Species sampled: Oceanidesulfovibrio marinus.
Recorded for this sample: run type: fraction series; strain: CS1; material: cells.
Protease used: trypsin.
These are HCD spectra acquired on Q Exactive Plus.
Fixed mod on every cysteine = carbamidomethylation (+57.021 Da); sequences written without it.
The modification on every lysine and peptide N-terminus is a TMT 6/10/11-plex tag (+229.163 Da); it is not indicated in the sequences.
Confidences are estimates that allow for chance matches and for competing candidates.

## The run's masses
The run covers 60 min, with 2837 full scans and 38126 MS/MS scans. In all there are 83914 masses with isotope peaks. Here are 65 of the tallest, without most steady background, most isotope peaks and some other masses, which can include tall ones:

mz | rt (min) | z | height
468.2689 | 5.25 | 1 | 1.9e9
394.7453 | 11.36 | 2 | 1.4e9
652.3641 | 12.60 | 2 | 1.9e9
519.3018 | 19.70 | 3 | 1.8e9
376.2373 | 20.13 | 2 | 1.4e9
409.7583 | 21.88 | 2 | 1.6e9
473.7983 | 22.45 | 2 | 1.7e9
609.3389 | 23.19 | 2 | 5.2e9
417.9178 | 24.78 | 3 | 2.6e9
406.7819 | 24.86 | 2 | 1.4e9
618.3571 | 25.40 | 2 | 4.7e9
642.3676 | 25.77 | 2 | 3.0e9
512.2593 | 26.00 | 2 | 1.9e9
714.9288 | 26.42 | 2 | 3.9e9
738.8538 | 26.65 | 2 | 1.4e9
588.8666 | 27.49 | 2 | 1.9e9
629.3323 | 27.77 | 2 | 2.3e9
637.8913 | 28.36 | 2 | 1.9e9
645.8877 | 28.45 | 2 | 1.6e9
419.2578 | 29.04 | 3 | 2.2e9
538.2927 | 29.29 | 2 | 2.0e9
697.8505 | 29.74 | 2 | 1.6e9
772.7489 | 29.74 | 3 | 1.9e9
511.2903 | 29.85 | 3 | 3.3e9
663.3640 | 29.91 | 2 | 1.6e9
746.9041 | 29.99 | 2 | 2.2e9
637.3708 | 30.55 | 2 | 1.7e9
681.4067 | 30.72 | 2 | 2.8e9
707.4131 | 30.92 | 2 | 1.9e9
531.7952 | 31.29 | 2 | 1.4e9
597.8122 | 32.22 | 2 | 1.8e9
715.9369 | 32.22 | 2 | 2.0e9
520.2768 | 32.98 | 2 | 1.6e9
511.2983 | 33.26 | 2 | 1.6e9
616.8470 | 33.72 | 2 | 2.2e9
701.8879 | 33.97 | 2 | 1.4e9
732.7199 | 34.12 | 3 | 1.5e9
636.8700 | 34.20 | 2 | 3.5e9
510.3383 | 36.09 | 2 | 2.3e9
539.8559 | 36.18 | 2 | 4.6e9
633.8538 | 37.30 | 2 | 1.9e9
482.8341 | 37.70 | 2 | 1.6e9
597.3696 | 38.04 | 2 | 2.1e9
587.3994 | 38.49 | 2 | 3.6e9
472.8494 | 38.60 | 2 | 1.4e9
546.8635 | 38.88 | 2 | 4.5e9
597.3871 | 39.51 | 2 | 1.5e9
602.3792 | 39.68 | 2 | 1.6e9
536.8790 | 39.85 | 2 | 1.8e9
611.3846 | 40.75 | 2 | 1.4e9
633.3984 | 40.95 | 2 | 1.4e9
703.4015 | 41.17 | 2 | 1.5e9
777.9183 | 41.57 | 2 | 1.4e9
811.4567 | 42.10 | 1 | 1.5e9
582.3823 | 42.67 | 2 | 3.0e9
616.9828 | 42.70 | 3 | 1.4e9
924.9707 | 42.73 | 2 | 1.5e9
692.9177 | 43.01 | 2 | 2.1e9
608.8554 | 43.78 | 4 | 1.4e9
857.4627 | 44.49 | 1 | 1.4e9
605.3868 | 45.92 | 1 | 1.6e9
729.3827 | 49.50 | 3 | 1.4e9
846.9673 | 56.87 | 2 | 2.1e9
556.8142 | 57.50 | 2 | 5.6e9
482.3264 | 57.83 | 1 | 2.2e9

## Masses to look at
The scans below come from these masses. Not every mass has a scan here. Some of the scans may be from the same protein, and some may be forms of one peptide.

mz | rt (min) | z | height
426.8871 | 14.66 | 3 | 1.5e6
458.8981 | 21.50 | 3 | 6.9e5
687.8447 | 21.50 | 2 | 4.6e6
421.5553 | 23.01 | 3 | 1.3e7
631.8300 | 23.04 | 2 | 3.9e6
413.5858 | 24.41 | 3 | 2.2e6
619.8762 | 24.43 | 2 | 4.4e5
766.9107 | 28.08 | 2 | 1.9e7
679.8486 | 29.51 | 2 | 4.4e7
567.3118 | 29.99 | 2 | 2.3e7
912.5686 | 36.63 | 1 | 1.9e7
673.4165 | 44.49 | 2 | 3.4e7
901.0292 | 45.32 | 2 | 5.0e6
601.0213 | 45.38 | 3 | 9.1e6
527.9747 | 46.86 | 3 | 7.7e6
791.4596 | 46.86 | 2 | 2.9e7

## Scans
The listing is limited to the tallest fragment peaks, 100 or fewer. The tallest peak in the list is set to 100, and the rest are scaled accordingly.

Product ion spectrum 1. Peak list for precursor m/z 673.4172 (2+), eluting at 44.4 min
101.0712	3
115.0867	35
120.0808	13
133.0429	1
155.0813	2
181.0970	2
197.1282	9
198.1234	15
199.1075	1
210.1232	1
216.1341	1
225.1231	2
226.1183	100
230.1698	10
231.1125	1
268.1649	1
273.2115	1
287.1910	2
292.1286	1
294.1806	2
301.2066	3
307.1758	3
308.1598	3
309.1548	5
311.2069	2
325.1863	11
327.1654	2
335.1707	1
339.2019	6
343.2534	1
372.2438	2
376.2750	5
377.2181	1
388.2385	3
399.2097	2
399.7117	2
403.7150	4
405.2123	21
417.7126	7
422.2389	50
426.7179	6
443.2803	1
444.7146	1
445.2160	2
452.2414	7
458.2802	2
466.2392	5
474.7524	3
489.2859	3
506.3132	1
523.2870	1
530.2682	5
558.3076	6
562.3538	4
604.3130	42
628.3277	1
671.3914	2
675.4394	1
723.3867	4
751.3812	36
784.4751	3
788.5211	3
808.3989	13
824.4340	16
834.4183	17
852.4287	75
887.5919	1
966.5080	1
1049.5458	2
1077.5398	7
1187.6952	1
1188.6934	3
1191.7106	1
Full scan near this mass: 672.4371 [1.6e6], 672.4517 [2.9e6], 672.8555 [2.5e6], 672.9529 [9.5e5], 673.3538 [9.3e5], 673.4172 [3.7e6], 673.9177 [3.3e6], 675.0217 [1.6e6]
Peptide: AAADLIWK
Confidence: 0.90
Source protein: NADH-quinone oxidoreductase subunit L (nuoL, A0ABX6NG39)
Fragment ions: 230.1698 is cleaved tag, 558.3076 is b4, 376.2750 is y1, 562.3538 is y2, 784.4751 is b6, 301.2066 is b1, 788.5211 is y4, 671.3914 is b5, 372.2438 is b2, 443.2803 is b3, 273.2115 is a1, 675.4394 is y3

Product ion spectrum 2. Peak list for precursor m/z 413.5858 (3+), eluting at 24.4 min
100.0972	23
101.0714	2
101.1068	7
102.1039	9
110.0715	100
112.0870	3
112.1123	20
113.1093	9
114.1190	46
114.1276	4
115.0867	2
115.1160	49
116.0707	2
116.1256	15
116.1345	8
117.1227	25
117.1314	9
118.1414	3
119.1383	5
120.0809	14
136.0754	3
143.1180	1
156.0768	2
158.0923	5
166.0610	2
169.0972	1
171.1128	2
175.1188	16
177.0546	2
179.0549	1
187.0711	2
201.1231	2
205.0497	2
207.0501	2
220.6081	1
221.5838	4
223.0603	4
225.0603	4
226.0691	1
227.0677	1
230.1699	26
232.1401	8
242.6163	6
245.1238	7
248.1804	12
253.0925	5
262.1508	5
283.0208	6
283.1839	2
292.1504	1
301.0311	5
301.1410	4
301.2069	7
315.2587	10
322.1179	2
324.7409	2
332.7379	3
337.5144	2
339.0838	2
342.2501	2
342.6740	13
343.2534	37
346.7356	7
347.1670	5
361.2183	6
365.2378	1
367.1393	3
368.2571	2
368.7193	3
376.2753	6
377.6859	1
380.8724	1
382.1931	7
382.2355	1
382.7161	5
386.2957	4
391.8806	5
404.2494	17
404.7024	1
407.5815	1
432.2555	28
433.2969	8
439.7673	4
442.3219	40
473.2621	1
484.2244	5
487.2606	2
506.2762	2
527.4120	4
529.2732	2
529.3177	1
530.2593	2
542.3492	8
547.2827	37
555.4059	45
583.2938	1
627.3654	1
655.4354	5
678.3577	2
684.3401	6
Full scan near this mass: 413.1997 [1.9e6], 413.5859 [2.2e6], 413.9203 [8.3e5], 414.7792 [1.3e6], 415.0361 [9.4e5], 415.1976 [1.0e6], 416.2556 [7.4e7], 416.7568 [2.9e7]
Peptide: LVLHDAVSR
Confidence: 0.99
Source protein: Glycosyltransferase (E8L03_14715, A0ABX6NJA4)
Fragment ions: 110.0715 is imm H, 555.4059 is b3, 442.3219 is b2, 343.2534 is b1, 547.2827 is y5, 432.2555 is y4, 230.1699 is cleaved tag, 404.2494 is b5 2+, 175.1188 is y1, 342.6740 is y6 2+, 315.2587 is a1, 245.1238 is y2-NH3, 346.7356 is b4 2+, 361.2183 is y3, 684.3401 is y6, 253.0925 is internal-HD, 262.1508 is y2, 158.0923 is y1-NH3, 439.7673 is b6 2+, 527.4120 is a3, 112.0870 is imm R-NH3, 187.0711 is internal-DA, 530.2593 is y5-NH3, 529.2732 is y5-H2O, 171.1128 is internal-AV, 143.1180 is internal-AV-CO, 407.5815 is prec-H2O 3+

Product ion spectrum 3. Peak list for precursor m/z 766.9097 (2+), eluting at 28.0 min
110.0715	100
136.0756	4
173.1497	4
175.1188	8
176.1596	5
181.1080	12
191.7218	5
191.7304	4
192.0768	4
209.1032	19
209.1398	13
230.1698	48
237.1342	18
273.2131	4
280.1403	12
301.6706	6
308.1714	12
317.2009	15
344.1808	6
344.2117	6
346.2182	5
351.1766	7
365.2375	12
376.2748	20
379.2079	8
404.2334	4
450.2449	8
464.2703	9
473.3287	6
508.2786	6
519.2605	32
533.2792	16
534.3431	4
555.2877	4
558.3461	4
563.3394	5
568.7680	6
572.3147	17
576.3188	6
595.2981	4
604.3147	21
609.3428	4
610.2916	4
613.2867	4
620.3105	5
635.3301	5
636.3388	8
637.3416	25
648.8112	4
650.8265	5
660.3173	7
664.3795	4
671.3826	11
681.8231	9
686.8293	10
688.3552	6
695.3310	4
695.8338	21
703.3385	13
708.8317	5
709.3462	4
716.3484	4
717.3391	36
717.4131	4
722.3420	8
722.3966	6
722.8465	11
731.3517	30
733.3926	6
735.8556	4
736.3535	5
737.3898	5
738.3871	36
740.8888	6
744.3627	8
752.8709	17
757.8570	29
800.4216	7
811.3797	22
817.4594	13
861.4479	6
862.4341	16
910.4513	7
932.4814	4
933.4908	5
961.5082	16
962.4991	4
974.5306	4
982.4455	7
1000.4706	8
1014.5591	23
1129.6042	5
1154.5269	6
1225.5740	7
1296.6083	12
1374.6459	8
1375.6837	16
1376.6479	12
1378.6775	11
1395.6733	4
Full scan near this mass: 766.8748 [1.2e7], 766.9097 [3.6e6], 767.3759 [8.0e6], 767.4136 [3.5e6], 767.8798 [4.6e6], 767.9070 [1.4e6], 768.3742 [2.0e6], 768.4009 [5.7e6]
Peptide: SSDTIEVPSVGGR
Confidence: 0.99
Source protein: Cell division protein FtsA (ftsA, A0A6P1ZMZ6)
Fragment ions: 230.1698 is cleaved tag, 519.2605 is b3, 1014.5591 is y10, 572.3147 is y6, 961.5082 is b7, 862.4341 is b6, 317.2009 is b1, 671.3826 is y7, 175.1188 is y1, 800.4216 is y8, 733.3926 is b5, 620.3105 is b4, 404.2334 is b2, 555.2877 is y6-NH3

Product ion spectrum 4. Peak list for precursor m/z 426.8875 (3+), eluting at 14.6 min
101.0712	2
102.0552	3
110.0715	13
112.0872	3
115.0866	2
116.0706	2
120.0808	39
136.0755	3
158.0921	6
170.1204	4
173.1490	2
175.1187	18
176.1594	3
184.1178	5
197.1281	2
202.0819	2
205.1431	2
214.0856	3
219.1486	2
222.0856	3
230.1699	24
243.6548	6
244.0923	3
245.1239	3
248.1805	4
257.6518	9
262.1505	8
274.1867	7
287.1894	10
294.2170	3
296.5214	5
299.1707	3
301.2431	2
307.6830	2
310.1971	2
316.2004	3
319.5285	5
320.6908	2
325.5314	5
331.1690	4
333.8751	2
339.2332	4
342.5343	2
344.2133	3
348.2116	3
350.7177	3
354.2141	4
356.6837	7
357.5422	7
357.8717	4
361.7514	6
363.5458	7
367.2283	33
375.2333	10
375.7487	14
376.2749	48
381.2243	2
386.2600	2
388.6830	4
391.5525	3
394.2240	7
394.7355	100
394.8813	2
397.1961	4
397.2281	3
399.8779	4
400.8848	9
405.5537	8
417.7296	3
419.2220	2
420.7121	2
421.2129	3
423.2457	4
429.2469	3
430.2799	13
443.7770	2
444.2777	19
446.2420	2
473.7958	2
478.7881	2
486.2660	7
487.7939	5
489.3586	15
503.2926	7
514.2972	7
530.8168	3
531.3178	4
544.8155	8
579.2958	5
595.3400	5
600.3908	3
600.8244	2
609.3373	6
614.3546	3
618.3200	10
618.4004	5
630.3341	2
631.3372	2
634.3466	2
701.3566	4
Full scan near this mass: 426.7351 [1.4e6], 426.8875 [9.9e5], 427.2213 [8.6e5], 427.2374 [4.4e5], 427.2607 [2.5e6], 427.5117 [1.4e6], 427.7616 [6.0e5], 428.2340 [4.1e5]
Peptide: HFM(ox)DQLSR
Confidence: 0.99
Source protein: phosphoglycolate phosphatase (DQK91_12025, A0A6P1ZIB3)
Fragment ions: 120.0808 is imm F, 367.2283 is b1, 230.1699 is cleaved tag, 175.1187 is y1, 110.0715 is imm H, 375.2333 is y3, 618.3200 is y5, 257.6518 is b2 2+, 262.1505 is y2, 405.5537 is prec-CH4SO 3+, 503.2926 is y4, 514.2972 is b2, 486.2660 is y4-NH3, 158.0921 is y1-NH3, 184.1178 is b1 2+, 388.6830 is b4 2+, 701.3566 is y6-CH4SO, 331.1690 is b3 2+, 339.2332 is a1, 112.0872 is imm R-NH3, 245.1239 is y2-NH3, 421.2129 is prec-NH3 3+, 101.0712 is imm Q

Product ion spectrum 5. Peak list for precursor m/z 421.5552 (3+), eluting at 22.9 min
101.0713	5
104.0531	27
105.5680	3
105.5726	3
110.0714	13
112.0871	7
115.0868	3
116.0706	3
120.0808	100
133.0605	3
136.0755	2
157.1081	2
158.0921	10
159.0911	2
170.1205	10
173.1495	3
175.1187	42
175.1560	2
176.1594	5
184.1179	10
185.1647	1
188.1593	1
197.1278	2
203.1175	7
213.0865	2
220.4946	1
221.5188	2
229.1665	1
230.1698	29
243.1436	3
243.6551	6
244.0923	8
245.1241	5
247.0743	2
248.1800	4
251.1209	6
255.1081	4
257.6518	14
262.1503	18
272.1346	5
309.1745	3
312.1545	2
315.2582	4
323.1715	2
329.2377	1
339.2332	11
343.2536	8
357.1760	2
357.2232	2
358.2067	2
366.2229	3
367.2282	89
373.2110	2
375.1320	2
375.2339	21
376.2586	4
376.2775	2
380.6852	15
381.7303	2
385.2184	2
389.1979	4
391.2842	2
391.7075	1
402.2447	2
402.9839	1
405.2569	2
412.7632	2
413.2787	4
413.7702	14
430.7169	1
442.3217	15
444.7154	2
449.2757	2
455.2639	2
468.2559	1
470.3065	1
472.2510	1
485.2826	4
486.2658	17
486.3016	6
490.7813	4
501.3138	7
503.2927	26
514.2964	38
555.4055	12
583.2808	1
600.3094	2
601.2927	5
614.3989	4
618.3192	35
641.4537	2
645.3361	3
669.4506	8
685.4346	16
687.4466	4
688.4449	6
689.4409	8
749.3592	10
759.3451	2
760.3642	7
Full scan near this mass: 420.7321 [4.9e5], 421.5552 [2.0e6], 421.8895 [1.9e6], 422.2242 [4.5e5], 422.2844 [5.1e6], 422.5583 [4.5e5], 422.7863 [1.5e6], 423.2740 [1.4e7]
Against scan 4, the neutral mass is about 16.00 Da lighter. Shared peaks include scan 4's b1 2+, b2, b2 2+, y1, y2, y3, y4 and y5. Shifted by that mass, divided by the ion's charge: scan 4's b3 2+ to 323.1715, b4 2+ to 380.6852.
Peptide: HFMDQLSR
Confidence: 0.99
Source protein: phosphoglycolate phosphatase (DQK91_12025, A0A6P1ZIB3)
Fragment ions: 120.0808 is imm F, 367.2282 is b1, 175.1187 is y1, 514.2964 is b2, 618.3192 is y5, 230.1698 is cleaved tag, 104.0531 is imm M, 503.2927 is y4, 375.2339 is y3, 262.1503 is y2, 486.2658 is y4-NH3, 380.6852 is b4 2+, 257.6518 is b2 2+, 110.0714 is imm H, 339.2332 is a1, 184.1179 is b1 2+, 158.0921 is y1-NH3, 749.3592 is y6, 244.0923 is internal-DQ, 112.0871 is imm R-NH3, 760.3642 is b4, 486.3016 is a2, 245.1241 is y2-NH3, 601.2927 is y5-NH3, 101.0713 is imm Q, 485.2826 is y4-H2O, 645.3361 is b3, 243.1436 is y4-H2O 2+, 358.2067 is y3-NH3, 323.1715 is b3 2+, 600.3094 is y5-H2O, 247.0743 is internal-MD, 444.7154 is b5 2+, 357.1760 is internal-DQL, 157.1081 is y1-H2O, 357.2232 is y3-H2O, 375.1320 is internal-MDQ

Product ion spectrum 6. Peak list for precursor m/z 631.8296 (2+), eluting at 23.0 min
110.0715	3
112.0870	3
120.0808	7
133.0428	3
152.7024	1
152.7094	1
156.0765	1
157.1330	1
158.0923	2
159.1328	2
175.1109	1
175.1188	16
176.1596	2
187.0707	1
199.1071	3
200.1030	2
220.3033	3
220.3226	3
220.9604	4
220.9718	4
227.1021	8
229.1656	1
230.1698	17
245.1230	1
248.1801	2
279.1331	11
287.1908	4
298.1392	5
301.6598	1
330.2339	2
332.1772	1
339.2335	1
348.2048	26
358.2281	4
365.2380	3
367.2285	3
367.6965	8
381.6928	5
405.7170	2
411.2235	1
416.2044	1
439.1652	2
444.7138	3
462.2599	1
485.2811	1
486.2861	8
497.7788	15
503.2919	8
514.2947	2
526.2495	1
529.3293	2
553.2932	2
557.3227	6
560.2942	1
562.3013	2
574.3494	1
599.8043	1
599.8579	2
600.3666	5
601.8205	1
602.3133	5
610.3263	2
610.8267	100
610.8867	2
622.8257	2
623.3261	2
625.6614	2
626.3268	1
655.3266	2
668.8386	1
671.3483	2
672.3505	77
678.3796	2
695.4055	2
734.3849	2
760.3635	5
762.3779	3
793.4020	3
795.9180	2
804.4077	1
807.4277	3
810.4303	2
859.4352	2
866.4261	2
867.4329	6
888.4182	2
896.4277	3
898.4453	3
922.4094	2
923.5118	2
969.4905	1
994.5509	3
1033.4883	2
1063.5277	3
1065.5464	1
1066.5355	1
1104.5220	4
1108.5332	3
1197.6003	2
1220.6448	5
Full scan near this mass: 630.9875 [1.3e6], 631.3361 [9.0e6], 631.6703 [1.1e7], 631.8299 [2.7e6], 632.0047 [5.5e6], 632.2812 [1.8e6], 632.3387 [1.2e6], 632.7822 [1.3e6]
The same neutral mass as scan 5, at another charge and at about the same time. The peaks in common include that scan's b1, b2, b4, b5 2+, y1 and y4.
Peptide: HFMDQLSR
Confidence: 0.90
Source protein: phosphoglycolate phosphatase (DQK91_12025, A0A6P1ZIB3)
Fragment ions: 230.1698 is cleaved tag, 175.1188 is y1, 503.2919 is y4, 120.0808 is imm F, 760.3635 is b4, 896.4277 is y7, 110.0715 is imm H, 112.0870 is imm R-NH3, 367.2285 is b1, 444.7138 is b5 2+, 623.3261 is prec-H2O 2+ isotope, 622.8257 is prec-H2O 2+, 158.0923 is y1-NH3, 888.4182 is b5, 514.2947 is b2, 339.2335 is a1, 245.1230 is y2-NH3, 485.2811 is y4-H2O

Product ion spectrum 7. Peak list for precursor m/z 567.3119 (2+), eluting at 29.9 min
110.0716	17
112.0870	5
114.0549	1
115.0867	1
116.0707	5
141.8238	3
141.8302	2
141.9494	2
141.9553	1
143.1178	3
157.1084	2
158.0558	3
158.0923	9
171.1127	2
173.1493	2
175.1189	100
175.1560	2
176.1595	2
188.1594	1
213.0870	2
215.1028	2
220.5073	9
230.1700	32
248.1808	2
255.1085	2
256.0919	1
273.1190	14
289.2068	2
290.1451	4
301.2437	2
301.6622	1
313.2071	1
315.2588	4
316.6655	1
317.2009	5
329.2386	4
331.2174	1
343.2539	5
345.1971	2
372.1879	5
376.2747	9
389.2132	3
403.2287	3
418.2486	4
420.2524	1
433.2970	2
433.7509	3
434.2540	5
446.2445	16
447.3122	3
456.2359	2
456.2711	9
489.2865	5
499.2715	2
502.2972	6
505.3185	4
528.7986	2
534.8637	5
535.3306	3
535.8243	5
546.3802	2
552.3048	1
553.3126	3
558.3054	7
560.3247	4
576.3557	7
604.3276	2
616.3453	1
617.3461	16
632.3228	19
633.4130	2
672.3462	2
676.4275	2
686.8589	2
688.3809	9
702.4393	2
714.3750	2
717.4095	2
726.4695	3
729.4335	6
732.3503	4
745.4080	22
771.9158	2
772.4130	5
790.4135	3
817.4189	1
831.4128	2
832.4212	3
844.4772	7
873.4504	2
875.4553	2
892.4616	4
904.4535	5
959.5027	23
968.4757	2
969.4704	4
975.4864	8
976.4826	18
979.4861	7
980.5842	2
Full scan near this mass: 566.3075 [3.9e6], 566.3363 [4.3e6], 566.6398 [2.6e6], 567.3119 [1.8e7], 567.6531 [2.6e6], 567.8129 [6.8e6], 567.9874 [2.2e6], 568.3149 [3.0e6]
Peptide: SEWLVDR
Confidence: 0.99
Source protein: Glycosyltransferase (E8L03_14715, A0ABX6NJA4)
Fragment ions: 175.1189 is y1, 230.1700 is cleaved tag, 959.5027 is b6, 745.4080 is b4, 632.3228 is b3, 446.2445 is b2, 273.1190 is y2-NH3, 688.3809 is y5, 158.0923 is y1-NH3, 844.4772 is b5, 558.3054 is prec-H2O 2+, 502.2972 is y4, 317.2009 is b1, 112.0870 is imm R-NH3, 372.1879 is y3-NH3, 290.1451 is y2, 418.2486 is a2, 389.2132 is y3, 157.1084 is y1-H2O, 717.4095 is a4, 289.2068 is a1, 604.3276 is a3, 215.1028 is internal-VD, 817.4189 is y6

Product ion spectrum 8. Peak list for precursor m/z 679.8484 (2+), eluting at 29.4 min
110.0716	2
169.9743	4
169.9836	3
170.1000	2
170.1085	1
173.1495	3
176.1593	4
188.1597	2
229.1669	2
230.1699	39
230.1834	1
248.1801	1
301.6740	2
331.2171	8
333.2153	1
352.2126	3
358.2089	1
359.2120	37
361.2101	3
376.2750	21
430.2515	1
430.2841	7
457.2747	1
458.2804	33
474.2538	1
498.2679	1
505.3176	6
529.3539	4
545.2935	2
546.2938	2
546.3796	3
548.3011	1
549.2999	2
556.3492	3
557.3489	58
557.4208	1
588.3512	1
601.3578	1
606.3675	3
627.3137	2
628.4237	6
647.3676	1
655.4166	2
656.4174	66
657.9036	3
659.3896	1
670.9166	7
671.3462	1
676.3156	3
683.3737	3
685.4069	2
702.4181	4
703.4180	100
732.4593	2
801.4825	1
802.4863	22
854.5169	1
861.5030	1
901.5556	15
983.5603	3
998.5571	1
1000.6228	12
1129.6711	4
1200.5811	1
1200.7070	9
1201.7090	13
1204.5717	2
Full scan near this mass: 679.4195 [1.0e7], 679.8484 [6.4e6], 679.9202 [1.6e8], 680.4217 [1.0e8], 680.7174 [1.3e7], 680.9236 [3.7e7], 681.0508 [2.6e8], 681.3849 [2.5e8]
Peptide: EAMDFCK
Confidence: 0.85
Source protein: phosphoglycolate phosphatase (DQK91_12025, A0A6P1ZIB3)
Fragment ions: 230.1699 is cleaved tag, 359.2120 is b1, 376.2750 is y1, 331.2171 is a1, 676.3156 is b4, 683.3737 is y3, 430.2515 is b2
Apparently also in the isolation window: EVVVPTEK, 2+, precursor 679.92. Ions: 458.2804 is b2, 505.3176 is y2, 557.3489 is b3, 606.3675 is y3, 656.4174 is b4, 703.4180 is y4, 802.4863 is y5, 854.5169 is b6, 901.5556 is y6, 983.5603 is b7, 1000.6228 is y7

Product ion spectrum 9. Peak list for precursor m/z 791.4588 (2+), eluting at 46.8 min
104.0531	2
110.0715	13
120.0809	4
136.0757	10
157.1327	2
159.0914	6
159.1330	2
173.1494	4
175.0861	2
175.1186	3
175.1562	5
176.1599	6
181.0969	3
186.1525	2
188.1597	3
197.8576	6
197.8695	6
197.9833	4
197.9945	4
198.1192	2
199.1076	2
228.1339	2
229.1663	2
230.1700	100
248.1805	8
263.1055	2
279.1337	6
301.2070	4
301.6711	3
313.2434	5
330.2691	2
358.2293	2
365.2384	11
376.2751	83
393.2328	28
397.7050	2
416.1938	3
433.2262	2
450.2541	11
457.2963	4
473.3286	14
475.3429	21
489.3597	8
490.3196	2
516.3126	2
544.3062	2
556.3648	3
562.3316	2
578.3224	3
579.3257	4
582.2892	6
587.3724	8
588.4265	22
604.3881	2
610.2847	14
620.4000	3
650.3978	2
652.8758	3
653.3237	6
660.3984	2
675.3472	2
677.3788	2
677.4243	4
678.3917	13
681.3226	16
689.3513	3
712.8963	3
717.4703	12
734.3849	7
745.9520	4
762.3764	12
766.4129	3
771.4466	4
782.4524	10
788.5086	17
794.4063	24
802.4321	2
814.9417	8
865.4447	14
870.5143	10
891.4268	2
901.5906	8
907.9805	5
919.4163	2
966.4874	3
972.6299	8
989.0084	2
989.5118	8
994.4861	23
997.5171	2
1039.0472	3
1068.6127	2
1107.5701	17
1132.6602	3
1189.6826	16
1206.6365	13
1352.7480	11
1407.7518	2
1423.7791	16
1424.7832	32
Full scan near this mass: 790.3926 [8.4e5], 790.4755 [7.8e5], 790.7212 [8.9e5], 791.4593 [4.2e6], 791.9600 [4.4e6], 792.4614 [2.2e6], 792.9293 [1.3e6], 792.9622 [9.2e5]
Peptide: YGCALAELVK
Confidence: 0.99
Source protein: Cell division protein FtsA (ftsA, A0A6P1ZMZ6)
Fragment ions: 230.1700 is cleaved tag, 376.2751 is y1, 393.2328 is b1, 794.4063 is b5, 994.4861 is b7, 588.4265 is y3, 475.3429 is y2, 1107.5701 is b8, 788.5086 is y5, 681.3226 is b4, 1189.6826 is y9, 865.4447 is b6, 610.2847 is b3, 1206.6365 is b9, 717.4703 is y4, 365.2384 is a1, 450.2541 is b2, 136.0757 is imm Y, 782.4524 is prec-H2O 2+, 901.5906 is y6, 972.6299 is y7, 653.3237 is a4, 582.2892 is a3, 966.4874 is a7, 416.1938 is internal-CALA, 1132.6602 is y8, 766.4129 is a5

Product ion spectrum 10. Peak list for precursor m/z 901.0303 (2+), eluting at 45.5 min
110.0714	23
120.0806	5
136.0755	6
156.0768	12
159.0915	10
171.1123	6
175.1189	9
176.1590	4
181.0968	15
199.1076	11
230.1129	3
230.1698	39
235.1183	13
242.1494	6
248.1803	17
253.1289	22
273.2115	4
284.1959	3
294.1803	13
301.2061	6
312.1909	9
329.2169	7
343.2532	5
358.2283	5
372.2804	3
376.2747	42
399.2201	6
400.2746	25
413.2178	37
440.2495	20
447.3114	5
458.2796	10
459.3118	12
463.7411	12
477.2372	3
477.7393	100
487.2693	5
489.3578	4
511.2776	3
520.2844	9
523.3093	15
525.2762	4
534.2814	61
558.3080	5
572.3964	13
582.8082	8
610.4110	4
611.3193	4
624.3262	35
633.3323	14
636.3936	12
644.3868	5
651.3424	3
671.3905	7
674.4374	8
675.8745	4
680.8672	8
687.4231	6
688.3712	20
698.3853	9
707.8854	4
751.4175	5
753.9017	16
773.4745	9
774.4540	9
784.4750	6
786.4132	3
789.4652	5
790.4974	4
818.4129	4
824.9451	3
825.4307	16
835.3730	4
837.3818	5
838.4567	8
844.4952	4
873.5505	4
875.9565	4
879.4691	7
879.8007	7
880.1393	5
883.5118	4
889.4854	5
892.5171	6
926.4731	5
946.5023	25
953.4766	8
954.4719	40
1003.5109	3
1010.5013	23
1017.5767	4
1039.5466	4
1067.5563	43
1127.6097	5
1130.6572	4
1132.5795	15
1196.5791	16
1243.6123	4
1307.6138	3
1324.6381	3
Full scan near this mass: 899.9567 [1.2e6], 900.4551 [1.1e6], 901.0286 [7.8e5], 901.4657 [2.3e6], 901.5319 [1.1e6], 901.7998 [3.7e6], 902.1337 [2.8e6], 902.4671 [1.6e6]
Peptide: QEALLLDDINAK
Confidence: 0.90
Source protein: Glycosyltransferase (E8L03_14715, A0ABX6NJA4)
Fragment ions: 376.2747 is y1, 230.1698 is cleaved tag, 674.4374 is y4, 671.3905 is b4, 892.5171 is prec-NH3 2+, 784.4750 is b5, 447.3114 is y2, 558.3080 is b3, 487.2693 is b2, 789.4652 is y5, 1127.6097 is b8, 358.2283 is b1, 1017.5767 is y7, 1130.6572 is y8
Apparently also in the isolation window: IDTEHELPTLQWGDSDIM(ox)K, 3+, precursor 901.46. Ions: 458.2796 is b2, 523.3093 is y2, 636.3936 is y3, 688.3712 is b4, 751.4175 is y4, 825.4307 is b5, 838.4567 is y5, 953.4766 is y6, 954.4719 is b6, 1010.5013 is y7, 1067.5563 is b7, 1196.5791 is y8, 1324.6381 is y9

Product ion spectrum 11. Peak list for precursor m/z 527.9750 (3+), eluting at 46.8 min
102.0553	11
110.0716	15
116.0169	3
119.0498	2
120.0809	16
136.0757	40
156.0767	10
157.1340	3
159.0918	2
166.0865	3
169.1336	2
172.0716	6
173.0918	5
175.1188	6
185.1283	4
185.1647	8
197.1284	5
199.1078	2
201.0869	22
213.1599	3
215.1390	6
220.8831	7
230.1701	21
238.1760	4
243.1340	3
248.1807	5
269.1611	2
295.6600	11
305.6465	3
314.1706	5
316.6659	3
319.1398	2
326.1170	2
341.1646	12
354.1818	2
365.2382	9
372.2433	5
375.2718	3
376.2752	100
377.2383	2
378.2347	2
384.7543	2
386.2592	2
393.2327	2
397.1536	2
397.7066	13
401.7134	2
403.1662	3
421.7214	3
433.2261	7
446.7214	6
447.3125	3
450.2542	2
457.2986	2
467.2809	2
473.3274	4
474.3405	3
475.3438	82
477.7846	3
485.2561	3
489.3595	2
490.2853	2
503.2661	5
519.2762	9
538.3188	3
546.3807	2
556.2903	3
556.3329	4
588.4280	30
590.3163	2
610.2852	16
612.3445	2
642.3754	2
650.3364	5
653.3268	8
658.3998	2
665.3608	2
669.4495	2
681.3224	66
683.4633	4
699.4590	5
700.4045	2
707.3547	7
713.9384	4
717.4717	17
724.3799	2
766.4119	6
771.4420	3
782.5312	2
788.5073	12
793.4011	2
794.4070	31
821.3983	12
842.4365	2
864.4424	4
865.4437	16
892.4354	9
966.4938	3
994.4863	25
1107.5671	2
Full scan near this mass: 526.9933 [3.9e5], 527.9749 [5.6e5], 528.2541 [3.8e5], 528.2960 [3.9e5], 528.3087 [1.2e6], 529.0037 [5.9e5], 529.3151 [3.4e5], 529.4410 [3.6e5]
Same neutral mass as scan 9, at another charge and at about the same time. Shared peaks include that scan's b6, b7, b8, y1, y2, y3, y4 and y5.
Peptide: YGCALAELVK
Confidence: 0.99
Source protein: Cell division protein FtsA (ftsA, A0A6P1ZMZ6)
Fragment ions: 376.2752 is y1, 475.3438 is y2, 681.3224 is b4, 136.0757 is imm Y, 794.4070 is b5, 588.4280 is y3, 994.4863 is b7, 201.0869 is internal-AE, 230.1701 is cleaved tag, 717.4717 is y4, 610.2852 is b3, 865.4437 is b6, 788.5073 is y5, 102.0553 is imm E, 365.2382 is a1, 185.1647 is internal-LV-CO, 653.3268 is a4, 766.4119 is a5, 215.1390 is internal-EL-CO, 699.4590 is y4-H2O, 314.1706 is internal-LAE, 173.0918 is internal-AE-CO, 185.1283 is internal-AL, 238.1760 is y2 2+, 966.4938 is a7, 243.1340 is internal-EL, 213.1599 is internal-LV, 157.1340 is internal-AL-CO, 393.2327 is b1, 1107.5671 is b8, 450.2542 is b2

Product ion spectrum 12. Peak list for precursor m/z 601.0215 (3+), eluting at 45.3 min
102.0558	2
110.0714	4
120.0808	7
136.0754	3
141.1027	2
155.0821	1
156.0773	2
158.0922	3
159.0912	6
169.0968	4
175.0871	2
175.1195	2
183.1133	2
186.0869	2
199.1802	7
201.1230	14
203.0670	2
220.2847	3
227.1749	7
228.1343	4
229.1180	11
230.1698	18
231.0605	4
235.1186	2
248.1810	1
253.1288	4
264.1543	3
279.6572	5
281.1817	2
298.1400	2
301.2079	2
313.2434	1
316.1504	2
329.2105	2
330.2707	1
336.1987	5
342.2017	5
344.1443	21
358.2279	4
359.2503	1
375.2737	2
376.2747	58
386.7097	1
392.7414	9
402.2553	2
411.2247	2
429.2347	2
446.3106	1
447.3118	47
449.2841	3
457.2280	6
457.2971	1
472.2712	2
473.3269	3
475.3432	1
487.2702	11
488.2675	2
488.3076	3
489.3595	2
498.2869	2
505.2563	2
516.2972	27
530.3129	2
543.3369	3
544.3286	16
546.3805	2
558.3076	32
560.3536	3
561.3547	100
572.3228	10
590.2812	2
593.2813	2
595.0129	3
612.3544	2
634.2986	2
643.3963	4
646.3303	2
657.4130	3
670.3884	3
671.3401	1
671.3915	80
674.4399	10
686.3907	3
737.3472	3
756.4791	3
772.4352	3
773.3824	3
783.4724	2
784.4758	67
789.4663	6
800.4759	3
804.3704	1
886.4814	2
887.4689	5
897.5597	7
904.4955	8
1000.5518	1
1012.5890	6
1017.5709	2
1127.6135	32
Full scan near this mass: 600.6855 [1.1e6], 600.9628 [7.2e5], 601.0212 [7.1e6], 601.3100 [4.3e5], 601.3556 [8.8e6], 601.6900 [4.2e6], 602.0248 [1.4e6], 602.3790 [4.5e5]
The same neutral mass as scan 10, at another charge and at about the same time. Shared peaks include that scan's b4, b5, b8, y1, y2, y4, y5 and y7.
Peptide: QEALLLDDINAK
Confidence: 0.99
Source protein: Glycosyltransferase (E8L03_14715, A0ABX6NJA4)
Fragment ions: 561.3547 is y3, 671.3915 is b4, 784.4758 is b5, 376.2747 is y1, 447.3118 is y2, 558.3076 is b3, 1127.6135 is b8, 344.1443 is internal-LDD, 230.1698 is cleaved tag, 544.3286 is y3-NH3, 201.1230 is internal-LD-CO, 487.2702 is b2, 229.1180 is internal-LD, 674.4399 is y4, 904.4955 is y6, 227.1749 is internal-LL, 897.5597 is b6, 199.1802 is internal-LL-CO, 457.2280 is internal-LLDD, 789.4663 is y5, 1012.5890 is b7, 887.4689 is y6-NH3, 342.2017 is internal-LLD, 358.2279 is b1, 643.3963 is a4, 228.1343 is internal-IN, 231.0605 is internal-DD, 756.4791 is a5, 158.0922 is internal-NA-CO, 595.0129 is prec-H2O 3+, 772.4352 is y5-NH3, 657.4130 is y4-NH3, 186.0869 is internal-NA, 886.4814 is y6-H2O, 281.1817 is y3 2+, 203.0670 is internal-DD-CO, 102.0558 is imm E, 1017.5709 is y7, 329.2105 is y4-NH3 2+, 530.3129 is a3, 359.2503 is y1-NH3, 1000.5518 is y7-NH3
Apparently also in the isolation window: CEAFLDSLEMQAR, 3+, precursor 600.29. Ions: 175.1195 is y1, 505.2563 is y4, 590.2812 is b3, 634.2986 is y5, 737.3472 is b4

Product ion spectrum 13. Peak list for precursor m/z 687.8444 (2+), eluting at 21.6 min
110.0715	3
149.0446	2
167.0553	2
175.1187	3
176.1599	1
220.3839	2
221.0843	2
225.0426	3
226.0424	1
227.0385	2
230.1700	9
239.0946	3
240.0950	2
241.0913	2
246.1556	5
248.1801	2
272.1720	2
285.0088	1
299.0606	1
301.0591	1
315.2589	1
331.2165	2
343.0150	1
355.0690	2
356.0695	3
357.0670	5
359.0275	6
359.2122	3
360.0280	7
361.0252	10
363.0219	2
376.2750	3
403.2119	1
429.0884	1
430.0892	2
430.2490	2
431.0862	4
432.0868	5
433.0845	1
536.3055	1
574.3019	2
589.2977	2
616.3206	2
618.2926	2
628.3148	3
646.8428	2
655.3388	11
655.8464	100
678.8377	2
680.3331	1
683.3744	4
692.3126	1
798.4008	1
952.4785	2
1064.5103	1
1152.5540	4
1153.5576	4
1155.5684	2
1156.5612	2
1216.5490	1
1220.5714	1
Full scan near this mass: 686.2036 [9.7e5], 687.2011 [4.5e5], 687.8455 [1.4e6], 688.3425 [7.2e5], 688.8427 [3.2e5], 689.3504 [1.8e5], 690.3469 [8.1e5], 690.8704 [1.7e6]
Relative to scan 8, the neutral mass is about 15.99 Da heavier. Shared peaks include that scan's b1, b2, y1 and y3. Moved by the same mass: scan 8's b4 to 692.3126.
Peptide: EAM(ox)DFCK
Confidence: 0.90
Source protein: phosphoglycolate phosphatase (DQK91_12025, A0A6P1ZIB3)
Fragment ions: 655.8464 is prec-CH4SO 2+, 230.1700 is cleaved tag, 683.3744 is y3, 376.2750 is y1, 359.2122 is b1, 628.3148 is b4-CH4SO, 678.8377 is prec-H2O 2+, 430.2490 is b2, 331.2165 is a1, 952.4785 is y6-CH4SO, 692.3126 is b4, 536.3055 is y2, 798.4008 is y4

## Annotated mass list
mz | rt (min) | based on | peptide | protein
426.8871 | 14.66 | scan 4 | HFM(ox)DQLSR | phosphoglycolate phosphatase (A0A6P1ZIB3)
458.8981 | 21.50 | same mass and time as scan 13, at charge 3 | EAM(ox)DFCK | phosphoglycolate phosphatase (A0A6P1ZIB3)
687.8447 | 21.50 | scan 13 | EAM(ox)DFCK | phosphoglycolate phosphatase (A0A6P1ZIB3)
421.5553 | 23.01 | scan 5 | HFMDQLSR | phosphoglycolate phosphatase (A0A6P1ZIB3)
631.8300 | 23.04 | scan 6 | HFMDQLSR | phosphoglycolate phosphatase (A0A6P1ZIB3)
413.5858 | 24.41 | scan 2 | LVLHDAVSR | Glycosyltransferase (A0ABX6NJA4)
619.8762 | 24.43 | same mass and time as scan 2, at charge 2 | LVLHDAVSR | Glycosyltransferase (A0ABX6NJA4)
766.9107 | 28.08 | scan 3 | SSDTIEVPSVGGR | ftsA
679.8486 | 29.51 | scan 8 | EAMDFCK | phosphoglycolate phosphatase (A0A6P1ZIB3)
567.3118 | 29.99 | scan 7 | SEWLVDR | Glycosyltransferase (A0ABX6NJA4)
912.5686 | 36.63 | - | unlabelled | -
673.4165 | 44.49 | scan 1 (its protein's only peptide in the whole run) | AAADLIWK | nuoL (rests on one peptide)
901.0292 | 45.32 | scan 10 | QEALLLDDINAK | Glycosyltransferase (A0ABX6NJA4)
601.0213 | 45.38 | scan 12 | QEALLLDDINAK | Glycosyltransferase (A0ABX6NJA4)
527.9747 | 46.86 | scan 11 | YGCALAELVK | ftsA
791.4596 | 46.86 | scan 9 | YGCALAELVK | ftsA

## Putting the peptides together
- Scans 2, 7, 10 and 12: 3 peptides of Glycosyltransferase (E8L03_14715, A0ABX6NJA4). These scans cover residues 134-140, 221-229 and 516-527 of its 541 residues.
- Scans 3, 9 and 11: 2 peptides of Cell division protein FtsA (ftsA, A0A6P1ZMZ6). These scans cover residues 257-279 of its 408 residues.
- Scans 4, 5, 6, 8 and 13: 2 peptides of phosphoglycolate phosphatase (DQK91_12025, A0A6P1ZIB3). These scans cover residues 109-115 and 215-222 of its 233 residues.